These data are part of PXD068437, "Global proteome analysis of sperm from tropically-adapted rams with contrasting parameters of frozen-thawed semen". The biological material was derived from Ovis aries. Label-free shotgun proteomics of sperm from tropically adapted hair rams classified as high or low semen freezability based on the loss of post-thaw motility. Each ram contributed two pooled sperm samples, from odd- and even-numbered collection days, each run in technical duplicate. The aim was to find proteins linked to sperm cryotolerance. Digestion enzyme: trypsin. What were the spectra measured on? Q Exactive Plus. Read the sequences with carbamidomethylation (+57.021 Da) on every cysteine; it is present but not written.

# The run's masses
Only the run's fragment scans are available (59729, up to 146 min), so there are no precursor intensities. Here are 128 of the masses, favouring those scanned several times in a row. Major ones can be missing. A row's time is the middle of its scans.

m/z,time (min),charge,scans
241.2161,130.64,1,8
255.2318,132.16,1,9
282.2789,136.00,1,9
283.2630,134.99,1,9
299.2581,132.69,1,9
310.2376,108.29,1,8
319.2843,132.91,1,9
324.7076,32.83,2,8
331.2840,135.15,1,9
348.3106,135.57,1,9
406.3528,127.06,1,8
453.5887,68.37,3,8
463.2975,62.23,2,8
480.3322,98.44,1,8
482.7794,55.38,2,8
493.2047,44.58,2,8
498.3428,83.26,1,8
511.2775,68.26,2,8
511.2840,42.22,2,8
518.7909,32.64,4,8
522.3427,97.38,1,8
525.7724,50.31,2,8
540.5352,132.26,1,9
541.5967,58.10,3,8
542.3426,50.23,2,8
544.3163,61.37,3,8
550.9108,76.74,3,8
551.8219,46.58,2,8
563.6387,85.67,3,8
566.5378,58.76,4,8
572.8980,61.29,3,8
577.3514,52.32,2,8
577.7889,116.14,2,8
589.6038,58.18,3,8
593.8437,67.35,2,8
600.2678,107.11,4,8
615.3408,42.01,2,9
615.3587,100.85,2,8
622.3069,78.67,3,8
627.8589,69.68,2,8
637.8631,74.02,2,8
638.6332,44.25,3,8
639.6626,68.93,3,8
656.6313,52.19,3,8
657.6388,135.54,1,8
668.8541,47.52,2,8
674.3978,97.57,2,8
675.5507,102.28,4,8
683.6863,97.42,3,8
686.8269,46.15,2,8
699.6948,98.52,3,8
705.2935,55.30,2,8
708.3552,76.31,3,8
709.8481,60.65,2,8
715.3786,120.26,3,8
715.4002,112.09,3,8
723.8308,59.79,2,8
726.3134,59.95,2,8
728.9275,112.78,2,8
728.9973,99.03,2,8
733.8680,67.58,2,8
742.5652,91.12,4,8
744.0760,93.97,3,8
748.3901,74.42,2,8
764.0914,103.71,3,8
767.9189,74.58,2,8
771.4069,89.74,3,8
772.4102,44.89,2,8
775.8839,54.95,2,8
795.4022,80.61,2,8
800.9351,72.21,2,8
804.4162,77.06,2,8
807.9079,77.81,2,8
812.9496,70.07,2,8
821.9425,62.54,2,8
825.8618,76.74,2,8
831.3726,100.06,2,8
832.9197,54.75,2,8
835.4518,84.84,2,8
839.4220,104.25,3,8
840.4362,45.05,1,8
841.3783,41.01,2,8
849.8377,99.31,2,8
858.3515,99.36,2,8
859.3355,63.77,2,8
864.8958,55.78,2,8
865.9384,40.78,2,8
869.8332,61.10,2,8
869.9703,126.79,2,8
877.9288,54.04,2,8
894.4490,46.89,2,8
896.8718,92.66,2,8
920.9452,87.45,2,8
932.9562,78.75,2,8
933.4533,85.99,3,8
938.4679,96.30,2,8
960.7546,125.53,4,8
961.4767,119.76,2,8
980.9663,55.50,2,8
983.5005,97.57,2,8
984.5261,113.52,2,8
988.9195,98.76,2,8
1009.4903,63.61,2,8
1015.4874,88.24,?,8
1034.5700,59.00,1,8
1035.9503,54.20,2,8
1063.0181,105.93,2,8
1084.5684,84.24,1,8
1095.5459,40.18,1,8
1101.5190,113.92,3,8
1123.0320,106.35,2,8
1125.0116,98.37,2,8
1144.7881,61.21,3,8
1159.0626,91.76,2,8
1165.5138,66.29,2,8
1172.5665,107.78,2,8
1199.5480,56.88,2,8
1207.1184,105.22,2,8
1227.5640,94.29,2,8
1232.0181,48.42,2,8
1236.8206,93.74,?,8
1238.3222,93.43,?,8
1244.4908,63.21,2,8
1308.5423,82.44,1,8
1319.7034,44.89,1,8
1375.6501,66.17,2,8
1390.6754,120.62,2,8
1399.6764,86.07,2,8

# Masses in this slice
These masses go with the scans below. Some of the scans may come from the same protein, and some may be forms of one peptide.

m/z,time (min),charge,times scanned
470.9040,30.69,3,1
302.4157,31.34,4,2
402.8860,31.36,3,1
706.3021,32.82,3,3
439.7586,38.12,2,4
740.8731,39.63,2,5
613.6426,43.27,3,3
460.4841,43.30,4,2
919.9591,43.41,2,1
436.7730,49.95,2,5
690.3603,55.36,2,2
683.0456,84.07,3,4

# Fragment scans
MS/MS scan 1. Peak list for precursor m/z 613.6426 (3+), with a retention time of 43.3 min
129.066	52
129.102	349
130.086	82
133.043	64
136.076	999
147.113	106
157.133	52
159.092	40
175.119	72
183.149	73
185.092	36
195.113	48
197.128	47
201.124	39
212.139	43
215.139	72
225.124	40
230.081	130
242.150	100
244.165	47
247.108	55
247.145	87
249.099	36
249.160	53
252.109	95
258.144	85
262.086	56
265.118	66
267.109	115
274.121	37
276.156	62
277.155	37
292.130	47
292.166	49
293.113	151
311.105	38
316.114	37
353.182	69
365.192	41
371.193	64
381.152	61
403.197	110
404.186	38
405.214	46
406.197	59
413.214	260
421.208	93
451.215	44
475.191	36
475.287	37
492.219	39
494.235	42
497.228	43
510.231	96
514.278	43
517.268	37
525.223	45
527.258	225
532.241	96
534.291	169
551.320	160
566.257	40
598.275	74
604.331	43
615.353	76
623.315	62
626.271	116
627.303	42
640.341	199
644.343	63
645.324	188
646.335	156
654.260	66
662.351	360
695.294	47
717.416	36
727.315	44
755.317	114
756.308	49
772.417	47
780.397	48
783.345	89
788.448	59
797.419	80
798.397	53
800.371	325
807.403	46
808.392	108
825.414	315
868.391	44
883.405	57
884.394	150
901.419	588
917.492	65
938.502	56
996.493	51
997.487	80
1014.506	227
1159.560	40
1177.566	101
Possible peptides: {"KYELQYLTCLNHEK": "99%"}
Protein: Defensin beta 116 (DEFB116, A0AC11EMP1)
Peak labels:
mz,ion
129.102,y1-H2O
130.086,y1-NH3
133.043,immonium C(cam)
136.076,immonium Y
147.113,y1
197.128,int(LT-H2O)
215.139,int(LT)
242.150,int(LQ)
249.099,int(HE-H2O)
249.160,int(YL-CO)
252.109,int(NH)
258.144,y2-H2O
262.086,int(TC)
265.118,int(YE-CO)
267.109,int(HE)
274.121,int(CL)
276.156,y2
277.155,int(YL)
292.130,int(QY)
292.166,b2
293.113,int(YE)
353.182,int(ELQ-H2O)
365.192,int(LNH)
371.193,int(ELQ)
381.152,int(NHE)
403.197,b3-H2O
404.186,b3-NH3
405.214,int(LQY)
406.197,int(YEL)
413.214,y3
421.208,b3
451.215,y7 2+
494.235,int(LNHE)
510.231,y4-NH3
517.268,b4-NH3
525.223,int(CLNH)
527.258,y4
534.291,b4
623.315,y5-NH3
640.341,y5
644.343,b5-H2O
645.324,b5-NH3
662.351,b5
783.345,y6-NH3
797.419,a6
800.371,y6
807.403,b6-H2O
808.392,b6-NH3
825.414,b6
883.405,y7-H2O
884.394,y7-NH3
901.419,y7
938.502,b7
996.493,y8-H2O
1014.506,y8
1159.560,y9-H2O
1177.566,y9

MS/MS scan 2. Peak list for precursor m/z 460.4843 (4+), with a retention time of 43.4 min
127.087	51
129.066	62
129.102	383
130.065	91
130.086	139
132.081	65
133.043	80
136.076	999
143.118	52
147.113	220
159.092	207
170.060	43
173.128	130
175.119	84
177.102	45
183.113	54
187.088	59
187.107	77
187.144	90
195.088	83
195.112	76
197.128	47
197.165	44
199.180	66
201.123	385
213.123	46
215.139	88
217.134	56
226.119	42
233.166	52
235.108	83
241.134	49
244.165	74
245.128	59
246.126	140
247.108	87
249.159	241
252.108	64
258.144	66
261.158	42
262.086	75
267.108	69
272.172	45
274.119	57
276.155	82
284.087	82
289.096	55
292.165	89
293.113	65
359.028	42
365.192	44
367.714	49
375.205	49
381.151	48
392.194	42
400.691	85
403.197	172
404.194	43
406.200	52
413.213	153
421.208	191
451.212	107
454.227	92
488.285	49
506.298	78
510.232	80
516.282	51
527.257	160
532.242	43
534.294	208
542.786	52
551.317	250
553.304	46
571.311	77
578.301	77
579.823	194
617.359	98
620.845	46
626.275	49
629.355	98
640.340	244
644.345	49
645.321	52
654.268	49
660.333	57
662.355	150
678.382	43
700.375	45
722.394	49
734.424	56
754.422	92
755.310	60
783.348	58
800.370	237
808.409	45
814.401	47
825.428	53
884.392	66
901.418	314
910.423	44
Same neutral mass as scan 1, in a different charge state and at about the same time. Shared peaks include scan 1's y1, y2, y3, y4, y5, y6, y7 and y7 2+.
Possible peptides: {"KYELQYLTCLNHEK": "99%"}
Protein: Defensin beta 116 (DEFB116, A0AC11EMP1)
Peak labels:
mz,ion
129.102,y1-H2O
130.086,y1-NH3
133.043,immonium C(cam)
136.076,immonium Y
147.113,y1
258.144,y2-H2O
276.155,y2
292.165,b2
365.192,int(LNH)
381.151,int(NHE)
400.691,y6 2+
403.197,b3-H2O
406.200,int(YEL)
413.213,y3
421.208,b3
451.212,y7 2+
506.298,a4
510.232,y4-NH3
516.282,b4-H2O
527.257,y4
534.294,b4
640.340,y5
644.345,b5-H2O
645.321,b5-NH3
662.355,b5
783.348,y6-NH3
800.370,y6
884.392,y7-NH3
901.418,y7

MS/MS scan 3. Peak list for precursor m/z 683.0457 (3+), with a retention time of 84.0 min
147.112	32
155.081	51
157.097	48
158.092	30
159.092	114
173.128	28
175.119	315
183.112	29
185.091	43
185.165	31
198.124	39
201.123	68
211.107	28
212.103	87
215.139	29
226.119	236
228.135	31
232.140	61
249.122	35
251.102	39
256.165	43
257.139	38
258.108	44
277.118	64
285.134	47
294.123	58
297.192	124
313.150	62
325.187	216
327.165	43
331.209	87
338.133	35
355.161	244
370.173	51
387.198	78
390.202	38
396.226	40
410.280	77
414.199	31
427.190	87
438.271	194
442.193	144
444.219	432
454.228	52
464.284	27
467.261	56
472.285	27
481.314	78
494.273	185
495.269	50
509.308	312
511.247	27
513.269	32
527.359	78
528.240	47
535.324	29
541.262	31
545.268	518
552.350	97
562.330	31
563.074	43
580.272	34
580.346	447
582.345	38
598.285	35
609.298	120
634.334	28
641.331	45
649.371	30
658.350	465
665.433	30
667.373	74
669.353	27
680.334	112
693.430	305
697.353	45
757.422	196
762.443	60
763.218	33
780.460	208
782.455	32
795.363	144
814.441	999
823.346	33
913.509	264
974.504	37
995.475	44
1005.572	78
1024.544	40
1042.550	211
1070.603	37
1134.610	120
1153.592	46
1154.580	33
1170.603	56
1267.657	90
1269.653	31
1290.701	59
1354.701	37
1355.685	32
Possible peptides: {"PGGLLAAISPQEVGVLTGPDR": "99%"}
Protein: Profilin 3 (PFN3, A0AC11EHA2)
Peak labels:
mz,ion
155.081,b2
157.097,int(VG)
158.092,y1-NH3
173.128,int(IS-CO)
175.119,y1
183.112,int(IS-H2O)
185.091,int(SP)
198.124,int(PQ-CO)
201.123,int(IS)
212.103,b3
215.139,int(LT)
226.119,int(PQ)
228.135,int(GGL)
256.165,int(LAA)
258.108,int(QE)
297.192,a4
313.150,int(SPQ)
325.187,b4
355.161,int(PQE)
370.173,y3-NH3
387.198,y3
414.199,int(QEVG)
427.190,y4-NH3
438.271,b5
442.193,int(SPQE)
444.219,y4
454.228,int(PQEV)
481.314,a6
509.308,b6
511.247,int(PQEVG)
513.269,y10-NH3 2+
528.240,y5-NH3
545.268,y5
552.350,a7
562.330,b7-H2O
580.346,b7
634.334,y12 2+
641.331,y6-NH3
658.350,y6
665.433,a8
693.430,b8
757.422,y7
762.443,b9-H2O
780.460,b9
814.441,y8
913.509,y9
1005.572,b11
1024.544,y10-H2O
1042.550,y10
1134.610,b12
1153.592,y11-NH3
1170.603,y11
1267.657,y12
1290.701,b14
1354.701,y13

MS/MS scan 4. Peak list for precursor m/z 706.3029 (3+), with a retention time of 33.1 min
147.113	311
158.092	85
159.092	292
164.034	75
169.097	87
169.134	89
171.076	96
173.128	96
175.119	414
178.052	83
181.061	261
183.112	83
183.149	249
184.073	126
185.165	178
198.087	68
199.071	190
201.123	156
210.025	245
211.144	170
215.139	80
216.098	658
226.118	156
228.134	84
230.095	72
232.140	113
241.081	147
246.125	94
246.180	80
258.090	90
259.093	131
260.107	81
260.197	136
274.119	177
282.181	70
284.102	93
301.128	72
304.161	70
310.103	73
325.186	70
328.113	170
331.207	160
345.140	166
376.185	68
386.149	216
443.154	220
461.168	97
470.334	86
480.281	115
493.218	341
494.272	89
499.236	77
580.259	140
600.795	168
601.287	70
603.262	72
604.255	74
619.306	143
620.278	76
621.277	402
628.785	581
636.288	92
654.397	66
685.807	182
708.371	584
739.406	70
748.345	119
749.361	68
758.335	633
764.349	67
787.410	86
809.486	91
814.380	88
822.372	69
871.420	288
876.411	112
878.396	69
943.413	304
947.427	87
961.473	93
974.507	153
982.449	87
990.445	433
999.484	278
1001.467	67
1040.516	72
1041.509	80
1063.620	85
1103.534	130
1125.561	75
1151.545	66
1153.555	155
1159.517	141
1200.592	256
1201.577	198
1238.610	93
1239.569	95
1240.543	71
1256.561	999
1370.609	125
Possible peptides: {"SQEESWNPCQLHQGTCR": "99%"}
Protein: Defensin beta 116 (DEFB116, A0AC11EMP1)
Peak labels:
mz,ion
158.092,y1-NH3
159.092,immonium W
175.119,y1
198.087,b2-H2O
199.071,b2-NH3
216.098,b2
230.095,int(PC-CO)
241.081,int(EE-H2O)
246.125,int(SW-CO)
258.090,int(PC)
259.093,int(EE)
274.119,int(SW)
301.128,int(WN)
328.113,b3-NH3
345.140,b3
386.149,int(PCQ)
493.218,y4
499.236,int(PCQL)
580.259,y9 2+
603.262,y5-H2O
604.255,y5-NH3
620.278,y10-NH3 2+
621.277,y5
628.785,y10 2+
636.288,int(PCQLH)
685.807,y11 2+
758.335,y6
764.349,int(PCQLHQ)
871.420,y7
982.449,y8-NH3
999.484,y8
1159.517,y9
1256.561,y10
1370.609,y11

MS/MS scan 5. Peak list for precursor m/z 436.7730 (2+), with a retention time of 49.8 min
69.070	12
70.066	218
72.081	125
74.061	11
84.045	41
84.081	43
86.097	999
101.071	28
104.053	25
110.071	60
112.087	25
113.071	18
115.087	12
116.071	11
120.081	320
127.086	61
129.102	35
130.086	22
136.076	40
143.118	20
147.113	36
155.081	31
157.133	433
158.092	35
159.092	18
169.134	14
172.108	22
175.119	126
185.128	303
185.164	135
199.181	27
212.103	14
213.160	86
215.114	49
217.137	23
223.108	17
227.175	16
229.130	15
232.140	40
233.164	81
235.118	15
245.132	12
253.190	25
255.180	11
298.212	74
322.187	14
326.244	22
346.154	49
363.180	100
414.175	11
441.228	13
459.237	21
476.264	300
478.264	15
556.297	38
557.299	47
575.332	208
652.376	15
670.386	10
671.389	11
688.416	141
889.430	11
Possible peptides: {"ALLVLMGR": "99%"}
Protein: Profilin 3 (PFN3, A0AC11EHA2)
Peak labels:
mz,ion
72.081,immonium V
86.097,immonium L/I
104.053,immonium M
112.087,immonium R-NH3
157.133,a2
158.092,y1-NH3
175.119,y1
185.128,b2
185.164,int(LV-CO)
199.181,int(LL-CO)
213.160,int(LV)
215.114,y2-NH3
217.137,int(LM-CO)
227.175,int(LL)
232.140,y2
245.132,int(LM)
298.212,b3
326.244,int(LLV)
346.154,y3-NH3
363.180,y3
459.237,y4-NH3
476.264,y4
575.332,y5
671.389,y6-NH3
688.416,y6

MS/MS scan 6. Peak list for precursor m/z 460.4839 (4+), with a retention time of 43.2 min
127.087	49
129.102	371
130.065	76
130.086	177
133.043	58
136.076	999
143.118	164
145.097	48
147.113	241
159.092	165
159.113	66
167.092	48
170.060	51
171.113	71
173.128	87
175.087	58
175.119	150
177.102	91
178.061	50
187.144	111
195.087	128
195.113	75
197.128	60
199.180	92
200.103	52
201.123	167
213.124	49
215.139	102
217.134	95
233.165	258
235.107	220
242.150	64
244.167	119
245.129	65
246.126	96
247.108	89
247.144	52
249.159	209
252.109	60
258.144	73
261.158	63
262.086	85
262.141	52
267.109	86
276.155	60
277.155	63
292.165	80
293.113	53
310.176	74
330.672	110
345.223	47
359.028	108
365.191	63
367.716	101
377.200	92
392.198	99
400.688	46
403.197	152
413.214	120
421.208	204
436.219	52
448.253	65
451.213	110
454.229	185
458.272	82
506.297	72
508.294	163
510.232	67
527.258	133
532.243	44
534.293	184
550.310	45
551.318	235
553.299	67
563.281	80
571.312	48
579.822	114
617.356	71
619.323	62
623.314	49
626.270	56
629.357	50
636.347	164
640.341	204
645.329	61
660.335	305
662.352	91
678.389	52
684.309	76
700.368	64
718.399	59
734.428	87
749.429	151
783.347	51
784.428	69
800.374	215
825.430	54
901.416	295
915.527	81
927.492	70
The same neutral mass as scan 1, at another charge and at about the same time. Shared peaks include scan 1's y1, y2, y3, y4, y5, y6, y7 and y7 2+.
Possible peptides: {"KYELQYLTCLNHEK": "99%"}
Protein: Defensin beta 116 (DEFB116, A0AC11EMP1)
Peak labels:
mz,ion
129.102,y1-H2O
130.086,y1-NH3
133.043,immonium C(cam)
136.076,immonium Y
147.113,y1
258.144,y2-H2O
276.155,y2
292.165,b2
365.191,int(LNH)
400.688,y6 2+
403.197,b3-H2O
413.214,y3
421.208,b3
451.213,y7 2+
506.297,a4
510.232,y4-NH3
527.258,y4
534.293,b4
623.314,y5-NH3
640.341,y5
645.329,b5-NH3
662.352,b5
783.347,y6-NH3
800.374,y6
901.416,y7

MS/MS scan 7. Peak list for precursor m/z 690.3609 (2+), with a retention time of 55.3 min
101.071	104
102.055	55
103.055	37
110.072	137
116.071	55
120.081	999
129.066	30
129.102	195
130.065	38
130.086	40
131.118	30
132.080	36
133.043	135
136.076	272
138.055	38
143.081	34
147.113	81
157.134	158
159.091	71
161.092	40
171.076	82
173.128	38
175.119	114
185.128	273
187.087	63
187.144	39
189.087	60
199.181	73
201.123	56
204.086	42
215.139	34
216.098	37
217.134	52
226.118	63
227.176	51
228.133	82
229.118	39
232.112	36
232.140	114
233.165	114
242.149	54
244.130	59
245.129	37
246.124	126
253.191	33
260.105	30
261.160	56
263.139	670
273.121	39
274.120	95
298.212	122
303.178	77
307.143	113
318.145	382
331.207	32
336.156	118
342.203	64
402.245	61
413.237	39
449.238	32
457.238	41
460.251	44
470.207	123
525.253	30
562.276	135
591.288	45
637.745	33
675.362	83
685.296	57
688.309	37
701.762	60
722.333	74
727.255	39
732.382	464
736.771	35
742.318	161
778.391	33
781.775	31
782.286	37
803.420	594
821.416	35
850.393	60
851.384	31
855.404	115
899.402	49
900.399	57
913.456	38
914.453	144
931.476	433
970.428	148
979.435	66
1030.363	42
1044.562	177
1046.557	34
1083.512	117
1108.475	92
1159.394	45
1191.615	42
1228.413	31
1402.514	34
Possible peptides: {"STFLQAGLCVAGR": "99%"}
Protein: Profilin 3 (PFN3, A0AC11EHA2)
Peak labels:
mz,ion
101.071,immonium Q
120.081,immonium F
129.066,int(AG)
133.043,immonium C(cam)
161.092,a2
171.076,b2-H2O
175.119,y1
189.087,b2
228.133,int(VAG)
232.112,int(CV-CO)
232.140,y2
233.165,int(FL-CO)
242.149,int(LQ)
260.105,int(CV)
261.160,int(FL)
274.120,int(LC)
303.178,y3
318.145,b3-H2O
336.156,b3
402.245,y4
449.238,b4
562.276,y5
675.362,y6
732.382,y7
803.420,y8
914.453,y9-NH3
931.476,y9
1044.562,y10

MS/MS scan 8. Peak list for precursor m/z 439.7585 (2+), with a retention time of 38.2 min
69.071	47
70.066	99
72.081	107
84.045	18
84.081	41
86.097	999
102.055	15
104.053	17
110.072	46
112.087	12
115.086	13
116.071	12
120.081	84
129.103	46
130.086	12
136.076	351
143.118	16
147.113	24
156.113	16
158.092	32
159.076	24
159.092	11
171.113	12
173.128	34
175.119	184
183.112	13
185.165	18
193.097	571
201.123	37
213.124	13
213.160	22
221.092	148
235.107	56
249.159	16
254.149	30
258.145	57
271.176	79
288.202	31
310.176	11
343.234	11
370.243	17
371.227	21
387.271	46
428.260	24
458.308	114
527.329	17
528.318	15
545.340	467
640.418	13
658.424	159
Possible peptides: {"GYISAVLR": "99%"}
Protein: Profilin 3 (PFN3, A0AC11EHA2)
Peak labels:
mz,ion
72.081,immonium V
86.097,immonium L/I
112.087,immonium R-NH3
136.076,immonium Y
143.118,int(AV-CO)
158.092,y1-NH3
159.076,int(SA)
171.113,int(AV)
173.128,int(IS-CO)
175.119,y1
183.112,int(IS-H2O)
185.165,int(VL-CO)
193.097,a2
201.123,int(IS)
213.160,int(VL)
221.092,b2
258.145,int(SAV)
271.176,y2-NH3
288.202,y2
370.243,y3-NH3
371.227,int(ISAV)
387.271,y3
458.308,y4
527.329,y5-H2O
528.318,y5-NH3
545.340,y5
640.418,y6-H2O
658.424,y6

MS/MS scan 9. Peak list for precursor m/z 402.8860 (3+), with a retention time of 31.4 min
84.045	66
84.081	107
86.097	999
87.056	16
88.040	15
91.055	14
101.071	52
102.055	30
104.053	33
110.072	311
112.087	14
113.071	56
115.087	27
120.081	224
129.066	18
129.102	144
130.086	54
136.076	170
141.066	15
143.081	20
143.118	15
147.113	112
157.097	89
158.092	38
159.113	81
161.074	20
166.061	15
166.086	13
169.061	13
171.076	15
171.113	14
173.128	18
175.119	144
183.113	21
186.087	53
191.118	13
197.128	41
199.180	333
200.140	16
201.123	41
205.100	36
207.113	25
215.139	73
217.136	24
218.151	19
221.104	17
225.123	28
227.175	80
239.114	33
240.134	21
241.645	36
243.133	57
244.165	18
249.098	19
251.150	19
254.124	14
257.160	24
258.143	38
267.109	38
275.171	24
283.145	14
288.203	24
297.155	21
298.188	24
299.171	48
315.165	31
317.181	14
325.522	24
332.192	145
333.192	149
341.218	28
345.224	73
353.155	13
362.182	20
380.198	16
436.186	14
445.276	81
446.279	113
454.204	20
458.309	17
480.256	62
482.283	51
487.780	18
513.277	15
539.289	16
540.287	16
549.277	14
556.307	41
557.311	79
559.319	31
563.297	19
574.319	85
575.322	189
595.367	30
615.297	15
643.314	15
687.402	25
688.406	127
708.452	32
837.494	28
Possible peptides: {"TMHELIHGLR": "99%"}
Protein: Profilin 3 (PFN3, A0AC11EHA2)
Peak labels:
mz,ion
84.045,immonium E-H2O
86.097,immonium L/I
102.055,immonium E
104.053,immonium M
110.072,immonium H
112.087,immonium R-NH3
158.092,y1-NH3
175.119,y1
205.100,a2
241.645,y4 2+
288.203,y2
298.188,y5 2+
325.522,y8 3+
345.224,y3
482.283,y4
487.780,y8 2+
595.367,y5
708.452,y6
837.494,y7

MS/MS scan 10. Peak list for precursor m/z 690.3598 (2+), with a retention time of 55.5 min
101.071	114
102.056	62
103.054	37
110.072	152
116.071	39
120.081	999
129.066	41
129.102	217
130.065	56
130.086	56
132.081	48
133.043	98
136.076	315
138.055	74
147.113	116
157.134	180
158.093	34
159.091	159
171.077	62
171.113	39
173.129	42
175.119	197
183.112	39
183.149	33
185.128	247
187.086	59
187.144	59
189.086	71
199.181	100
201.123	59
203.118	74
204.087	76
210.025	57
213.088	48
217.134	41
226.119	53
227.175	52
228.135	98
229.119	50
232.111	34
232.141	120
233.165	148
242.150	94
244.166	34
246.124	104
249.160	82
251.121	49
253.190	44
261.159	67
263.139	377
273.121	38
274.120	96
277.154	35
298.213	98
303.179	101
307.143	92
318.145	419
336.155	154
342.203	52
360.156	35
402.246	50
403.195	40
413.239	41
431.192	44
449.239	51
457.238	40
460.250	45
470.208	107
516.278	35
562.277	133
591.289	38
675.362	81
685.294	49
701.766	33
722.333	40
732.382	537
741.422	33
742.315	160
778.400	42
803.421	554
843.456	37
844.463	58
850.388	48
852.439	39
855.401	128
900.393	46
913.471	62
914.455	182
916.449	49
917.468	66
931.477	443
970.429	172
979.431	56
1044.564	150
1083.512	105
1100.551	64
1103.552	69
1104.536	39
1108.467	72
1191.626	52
Same precursor as scan 7 and at about the same time. The peaks in common include scan 7's y3, y4, y5, y6, y7, y8, y9 and y10.
Possible peptides: {"STFLQAGLCVAGR": "99%"}
Protein: Profilin 3 (PFN3, A0AC11EHA2)
Peak labels:
mz,ion
101.071,immonium Q
120.081,immonium F
129.066,int(AG)
133.043,immonium C(cam)
158.093,y1-NH3
171.077,b2-H2O
171.113,int(GL)
175.119,y1
189.086,b2
228.135,int(VAG)
232.141,y2
233.165,int(FL-CO)
242.150,int(LQ)
261.159,int(FL)
274.120,int(LC)
303.179,y3
318.145,b3-H2O
336.155,b3
402.246,y4
449.239,b4
562.277,y5
675.362,y6
732.382,y7
803.421,y8
914.455,y9-NH3
931.477,y9
1044.564,y10
1191.626,y11

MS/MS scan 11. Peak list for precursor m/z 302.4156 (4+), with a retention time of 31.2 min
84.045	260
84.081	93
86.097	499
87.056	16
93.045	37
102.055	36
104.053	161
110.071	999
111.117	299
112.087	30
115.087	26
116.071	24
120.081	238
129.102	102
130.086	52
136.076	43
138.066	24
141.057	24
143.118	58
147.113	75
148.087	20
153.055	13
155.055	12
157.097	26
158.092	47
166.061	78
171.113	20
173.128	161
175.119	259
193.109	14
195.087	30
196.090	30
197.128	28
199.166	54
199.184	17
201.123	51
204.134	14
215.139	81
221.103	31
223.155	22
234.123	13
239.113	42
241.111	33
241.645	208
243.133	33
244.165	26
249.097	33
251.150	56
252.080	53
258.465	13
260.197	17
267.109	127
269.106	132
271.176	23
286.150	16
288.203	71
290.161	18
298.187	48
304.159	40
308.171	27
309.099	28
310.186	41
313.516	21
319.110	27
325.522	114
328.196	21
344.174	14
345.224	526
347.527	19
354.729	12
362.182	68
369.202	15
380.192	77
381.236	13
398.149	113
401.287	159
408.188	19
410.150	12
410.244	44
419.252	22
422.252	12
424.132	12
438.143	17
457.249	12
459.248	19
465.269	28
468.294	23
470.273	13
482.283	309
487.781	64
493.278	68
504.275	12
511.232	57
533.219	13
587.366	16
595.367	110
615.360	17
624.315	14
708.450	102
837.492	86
Same neutral mass as scan 9, at another charge and at about the same time. Shared peaks include that scan's y4, y4 2+, y5, y5 2+, y6, y7, y8 2+ and y8 3+.
Possible peptides: {"TMHELIHGLR": "99%"}
Protein: Profilin 3 (PFN3, A0AC11EHA2)
Peak labels:
mz,ion
84.045,immonium E-H2O
86.097,immonium L/I
102.055,immonium E
104.053,immonium M
110.071,immonium H
112.087,immonium R-NH3
143.118,int(GL-CO)
158.092,y1-NH3
171.113,int(GL)
175.119,y1
195.087,int(HG)
215.139,int(EL-CO)
223.155,int(IH-CO)
239.113,int(HE-CO)
241.111,int(MH-CO)
241.645,y4 2+
243.133,int(EL)
249.097,int(HE-H2O)
251.150,int(IH)
267.109,int(HE)
269.106,int(MH)
271.176,y2-NH3
288.203,y2
298.187,y5 2+
308.171,int(IHG)
325.522,y8 3+
328.196,y3-NH3
345.224,y3
354.729,y6 2+
362.182,int(HEL-H2O)
369.202,y9 3+
380.192,int(HEL)
398.149,int(MHE)
410.244,y7-H2O 2+
419.252,y7 2+
482.283,y4
487.781,y8 2+
493.278,int(HELI)
511.232,int(MHEL)
595.367,y5
708.450,y6
837.492,y7

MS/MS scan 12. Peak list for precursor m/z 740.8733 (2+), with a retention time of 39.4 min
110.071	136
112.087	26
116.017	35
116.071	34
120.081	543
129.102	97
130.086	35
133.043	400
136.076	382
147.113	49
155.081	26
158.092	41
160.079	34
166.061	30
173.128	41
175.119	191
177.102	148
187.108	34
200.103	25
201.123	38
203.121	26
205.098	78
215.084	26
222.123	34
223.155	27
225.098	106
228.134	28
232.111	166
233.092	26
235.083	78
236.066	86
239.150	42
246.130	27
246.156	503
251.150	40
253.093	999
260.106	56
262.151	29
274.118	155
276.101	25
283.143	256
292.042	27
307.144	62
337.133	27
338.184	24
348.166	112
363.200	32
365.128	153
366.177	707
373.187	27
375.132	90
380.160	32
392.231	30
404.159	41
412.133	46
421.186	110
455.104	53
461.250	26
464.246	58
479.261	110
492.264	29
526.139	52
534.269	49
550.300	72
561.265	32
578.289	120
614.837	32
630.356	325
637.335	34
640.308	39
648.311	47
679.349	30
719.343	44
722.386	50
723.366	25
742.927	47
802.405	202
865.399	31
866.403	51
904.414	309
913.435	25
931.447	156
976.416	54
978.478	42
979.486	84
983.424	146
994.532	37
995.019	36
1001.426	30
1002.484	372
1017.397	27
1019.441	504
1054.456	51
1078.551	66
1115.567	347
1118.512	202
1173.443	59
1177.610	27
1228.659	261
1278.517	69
Possible peptides: {"DHLLAEGDGVLDAR": "99%"}
Protein: Profilin 3 (PFN3, A0AC11EHA2)
Peak labels:
mz,ion
110.071,immonium H
112.087,immonium R-NH3
158.092,y1-NH3
175.119,y1
223.155,int(HL-CO)
225.098,a2
235.083,b2-H2O
246.156,y2
251.150,int(HL)
253.093,b2
338.184,a3
348.166,b3-H2O
366.177,b3
461.250,b4-H2O
479.261,b4
550.300,b5
630.356,y6
802.405,y8
913.435,y9-H2O
931.447,y9
1002.484,y10
1115.567,y11
1228.659,y12

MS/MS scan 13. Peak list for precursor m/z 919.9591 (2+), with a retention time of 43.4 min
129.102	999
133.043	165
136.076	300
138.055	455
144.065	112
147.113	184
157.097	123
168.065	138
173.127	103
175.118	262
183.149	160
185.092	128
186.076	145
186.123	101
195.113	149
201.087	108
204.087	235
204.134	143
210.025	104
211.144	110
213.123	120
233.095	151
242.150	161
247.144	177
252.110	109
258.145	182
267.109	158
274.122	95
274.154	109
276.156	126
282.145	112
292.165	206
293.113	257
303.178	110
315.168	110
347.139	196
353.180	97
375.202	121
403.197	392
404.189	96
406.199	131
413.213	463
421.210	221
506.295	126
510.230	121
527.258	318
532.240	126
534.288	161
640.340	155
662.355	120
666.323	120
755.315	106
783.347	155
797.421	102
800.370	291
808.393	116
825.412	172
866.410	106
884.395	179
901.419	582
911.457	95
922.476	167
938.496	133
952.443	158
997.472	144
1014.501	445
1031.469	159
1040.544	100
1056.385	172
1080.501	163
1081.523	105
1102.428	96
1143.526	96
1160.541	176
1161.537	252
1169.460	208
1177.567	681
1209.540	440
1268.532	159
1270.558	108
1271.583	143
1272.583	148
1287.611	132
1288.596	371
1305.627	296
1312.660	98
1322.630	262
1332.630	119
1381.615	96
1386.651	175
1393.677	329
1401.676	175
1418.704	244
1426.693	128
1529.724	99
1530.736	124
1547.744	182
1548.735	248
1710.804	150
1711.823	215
The same neutral mass as scan 1, at another charge and at about the same time. Shared peaks include that scan's y2, y3, y4, y5, y6, y7, y8 and y9.
Possible peptides: {"KYELQYLTCLNHEK": "99%"}
Protein: Defensin beta 116 (DEFB116, A0AC11EMP1)
Peak labels:
mz,ion
129.102,y1-H2O
133.043,immonium C(cam)
136.076,immonium Y
147.113,y1
242.150,int(LQ)
252.110,int(NH)
258.145,y2-H2O
267.109,int(HE)
274.122,int(CL)
274.154,b2-H2O
276.156,y2
292.165,b2
293.113,int(YE)
403.197,b3-H2O
406.199,int(YEL)
413.213,y3
421.210,b3
506.295,a4
510.230,y4-NH3
527.258,y4
534.288,b4
640.340,y5
662.355,b5
783.347,y6-NH3
797.421,a6
800.370,y6
808.393,b6-NH3
825.412,b6
884.395,y7-NH3
901.419,y7
938.496,b7
997.472,y8-NH3
1014.501,y8
1160.541,y9-NH3
1161.537,y9-NH3 13C
1177.567,y9
1287.611,y10-H2O
1288.596,y10-NH3
1305.627,y10
1312.660,b10
1401.676,y11-NH3
1418.704,y11
1426.693,b11
1529.724,y12-H2O
1530.736,y12-NH3
1547.744,y12
1548.735,y12 13C
1710.804,y13

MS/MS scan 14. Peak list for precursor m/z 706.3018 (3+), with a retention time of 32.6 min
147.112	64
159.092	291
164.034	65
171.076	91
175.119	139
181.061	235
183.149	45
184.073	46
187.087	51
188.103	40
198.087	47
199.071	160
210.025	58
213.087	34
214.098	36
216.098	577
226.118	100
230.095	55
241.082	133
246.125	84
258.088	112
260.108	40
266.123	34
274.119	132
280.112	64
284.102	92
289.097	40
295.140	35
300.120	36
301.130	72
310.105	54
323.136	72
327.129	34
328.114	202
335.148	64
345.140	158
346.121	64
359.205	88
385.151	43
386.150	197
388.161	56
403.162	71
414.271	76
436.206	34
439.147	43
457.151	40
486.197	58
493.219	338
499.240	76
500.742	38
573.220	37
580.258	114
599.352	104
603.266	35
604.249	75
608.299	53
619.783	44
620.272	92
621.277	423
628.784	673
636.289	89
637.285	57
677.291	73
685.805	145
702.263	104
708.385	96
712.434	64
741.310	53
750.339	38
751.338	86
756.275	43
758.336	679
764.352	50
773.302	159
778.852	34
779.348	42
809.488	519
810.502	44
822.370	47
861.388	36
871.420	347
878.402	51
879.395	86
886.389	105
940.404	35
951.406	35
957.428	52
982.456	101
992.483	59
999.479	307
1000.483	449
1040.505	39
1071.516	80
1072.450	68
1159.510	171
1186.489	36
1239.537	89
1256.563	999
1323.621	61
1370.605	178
The same precursor as scan 4. Shared peaks include scan 4's y7, y8, y9, y9 2+, y10, y10 2+, y11 and y11 2+.
Possible peptides: {"SQEESWNPCQLHQGTCR": "99%"}
Protein: Defensin beta 116 (DEFB116, A0AC11EMP1)
Peak labels:
mz,ion
159.092,immonium W
175.119,y1
188.103,a2
198.087,b2-H2O
199.071,b2-NH3
216.098,b2
246.125,int(SW-CO)
266.123,int(HQ)
274.119,int(SW)
289.097,int(CQ)
301.130,int(WN)
327.129,b3-H2O
328.114,b3-NH3
335.148,y2
345.140,b3
346.121,int(EES)
385.151,int(ESW-H2O)
386.150,int(PCQ)
388.161,int(SWN)
403.162,int(ESW)
457.151,b4-NH3
493.219,y4
580.258,y9 2+
603.266,y5-H2O
604.249,y5-NH3
619.783,y10-H2O 2+
620.272,y10-NH3 2+
621.277,y5
628.784,y10 2+
636.289,int(PCQLH)
677.291,y11-NH3 2+
685.805,y11 2+
741.310,y6-NH3
758.336,y6
764.352,int(PCQLHQ)
778.852,y12 2+
779.348,y12 2+ 13C
871.420,y7
951.406,y15 2+
982.456,y8-NH3
999.479,y8
1159.510,y9
1239.537,y10-NH3
1256.563,y10
1370.605,y11

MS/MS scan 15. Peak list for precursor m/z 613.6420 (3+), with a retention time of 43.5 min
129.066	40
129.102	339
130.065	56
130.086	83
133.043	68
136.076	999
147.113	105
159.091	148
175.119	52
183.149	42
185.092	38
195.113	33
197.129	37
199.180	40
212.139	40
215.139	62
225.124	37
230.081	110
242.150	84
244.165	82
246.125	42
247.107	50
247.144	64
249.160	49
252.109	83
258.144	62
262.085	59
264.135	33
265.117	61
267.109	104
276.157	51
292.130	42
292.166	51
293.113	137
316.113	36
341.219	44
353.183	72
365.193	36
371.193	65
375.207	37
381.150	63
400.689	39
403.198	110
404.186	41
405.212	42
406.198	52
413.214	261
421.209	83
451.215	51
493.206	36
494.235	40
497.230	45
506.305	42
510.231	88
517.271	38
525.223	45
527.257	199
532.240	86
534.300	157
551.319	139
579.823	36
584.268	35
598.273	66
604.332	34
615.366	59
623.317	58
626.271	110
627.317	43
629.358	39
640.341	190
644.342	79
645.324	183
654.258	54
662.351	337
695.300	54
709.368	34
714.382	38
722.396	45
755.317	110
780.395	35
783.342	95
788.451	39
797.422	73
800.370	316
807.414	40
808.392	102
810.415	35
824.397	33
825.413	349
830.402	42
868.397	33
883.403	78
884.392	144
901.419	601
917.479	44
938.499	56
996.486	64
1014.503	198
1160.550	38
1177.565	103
Same neutral mass as scan 13, at another charge and at about the same time. The peaks in common include scan 13's y2, y3, y4, y5, y6, y7, y8 and y9.
Possible peptides: {"KYELQYLTCLNHEK": "99%"}
Protein: Defensin beta 116 (DEFB116, A0AC11EMP1)
Peak labels:
mz,ion
129.102,y1-H2O
130.086,y1-NH3
133.043,immonium C(cam)
136.076,immonium Y
147.113,y1
197.129,int(LT-H2O)
215.139,int(LT)
242.150,int(LQ)
252.109,int(NH)
258.144,y2-H2O
262.085,int(TC)
264.135,y4 2+
265.117,int(YE-CO)
267.109,int(HE)
276.157,y2
292.130,int(QY)
292.166,b2
293.113,int(YE)
353.183,int(ELQ-H2O)
365.193,int(LNH)
371.193,int(ELQ)
381.150,int(NHE)
400.689,y6 2+
403.198,b3-H2O
405.212,int(LQY)
406.198,int(YEL)
413.214,y3
421.209,b3
451.215,y7 2+
494.235,int(LNHE)
510.231,y4-NH3
517.271,b4-NH3
525.223,int(CLNH)
527.257,y4
623.317,y5-NH3
640.341,y5
644.342,b5-H2O
645.324,b5-NH3
662.351,b5
783.342,y6-NH3
797.422,a6
800.370,y6
808.392,b6-NH3
825.413,b6
883.403,y7-H2O
884.392,y7-NH3
901.419,y7
938.499,b7
996.486,y8-H2O
1014.503,y8
1160.550,y9-NH3
1177.565,y9

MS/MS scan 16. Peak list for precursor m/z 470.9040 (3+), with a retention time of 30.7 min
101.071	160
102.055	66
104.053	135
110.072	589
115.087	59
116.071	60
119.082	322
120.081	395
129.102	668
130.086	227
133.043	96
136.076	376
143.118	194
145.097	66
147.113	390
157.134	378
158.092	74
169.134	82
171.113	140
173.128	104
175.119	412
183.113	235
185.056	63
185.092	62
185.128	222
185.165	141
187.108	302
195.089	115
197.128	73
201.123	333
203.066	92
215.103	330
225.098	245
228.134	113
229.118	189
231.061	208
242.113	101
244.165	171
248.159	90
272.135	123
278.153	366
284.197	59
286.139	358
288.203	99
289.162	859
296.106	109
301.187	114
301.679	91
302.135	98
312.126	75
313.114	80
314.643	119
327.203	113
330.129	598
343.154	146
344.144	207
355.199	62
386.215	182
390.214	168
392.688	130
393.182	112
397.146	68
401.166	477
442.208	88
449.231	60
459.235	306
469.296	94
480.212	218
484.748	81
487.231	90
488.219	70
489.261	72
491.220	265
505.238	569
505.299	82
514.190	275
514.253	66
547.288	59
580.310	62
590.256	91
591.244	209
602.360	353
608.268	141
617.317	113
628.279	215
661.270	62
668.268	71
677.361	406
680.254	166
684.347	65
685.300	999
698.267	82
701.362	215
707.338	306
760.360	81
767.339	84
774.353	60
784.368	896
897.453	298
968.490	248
Possible peptides: {"IDDVAIVGHSDNR": "99%"}
Protein: Profilin 3 (PFN3, A0AC11EHA2)
Peak labels:
mz,ion
110.072,immonium H
158.092,y1-NH3
175.119,y1
201.123,a2
229.118,b2
272.135,y2-NH3
284.197,int(VAI)
286.139,int(DVA)
289.162,y2
314.643,y5 2+
330.129,int(DDV)
343.154,y6 2+
344.144,b3
392.688,y7 2+
397.146,int(GHSD)
401.166,int(DDVA)
449.231,y8 2+
484.748,y9 2+
491.220,y4
514.253,b5
628.279,y5
668.268,y6-NH3
685.300,y6
767.339,y7-NH3
784.368,y7
897.453,y8
968.490,y9

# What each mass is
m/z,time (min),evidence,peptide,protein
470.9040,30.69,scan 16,IDDVAIVGHSDNR,PFN3
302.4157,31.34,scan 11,TMHELIHGLR,PFN3
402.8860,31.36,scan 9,TMHELIHGLR,PFN3
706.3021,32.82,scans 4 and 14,SQEESWNPCQLHQGTCR,DEFB116
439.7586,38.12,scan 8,GYISAVLR,PFN3
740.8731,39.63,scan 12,DHLLAEGDGVLDAR,PFN3
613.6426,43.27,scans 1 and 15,KYELQYLTCLNHEK,DEFB116
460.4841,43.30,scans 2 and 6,KYELQYLTCLNHEK,DEFB116
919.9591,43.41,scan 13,KYELQYLTCLNHEK,DEFB116
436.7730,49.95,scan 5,ALLVLMGR,PFN3
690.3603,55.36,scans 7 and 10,STFLQAGLCVAGR,PFN3
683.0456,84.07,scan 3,PGGLLAAISPQEVGVLTGPDR,PFN3

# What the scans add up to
- Scans 1, 2, 4, 6, 13, 14 and 15: 2 peptides of Defensin beta 116 (DEFB116, A0AC11EMP1). These scans cover residues 40-56 and 61-74 of its 110 residues.
- Scans 3, 5, 7, 8, 9, 10, 11, 12 and 16: 7 peptides of Profilin 3 (PFN3, A0AC11EHA2). These scans cover residues 6-13, 17-29, 36-69, 76-89, 106-113 and 124-133 of its 137 residues.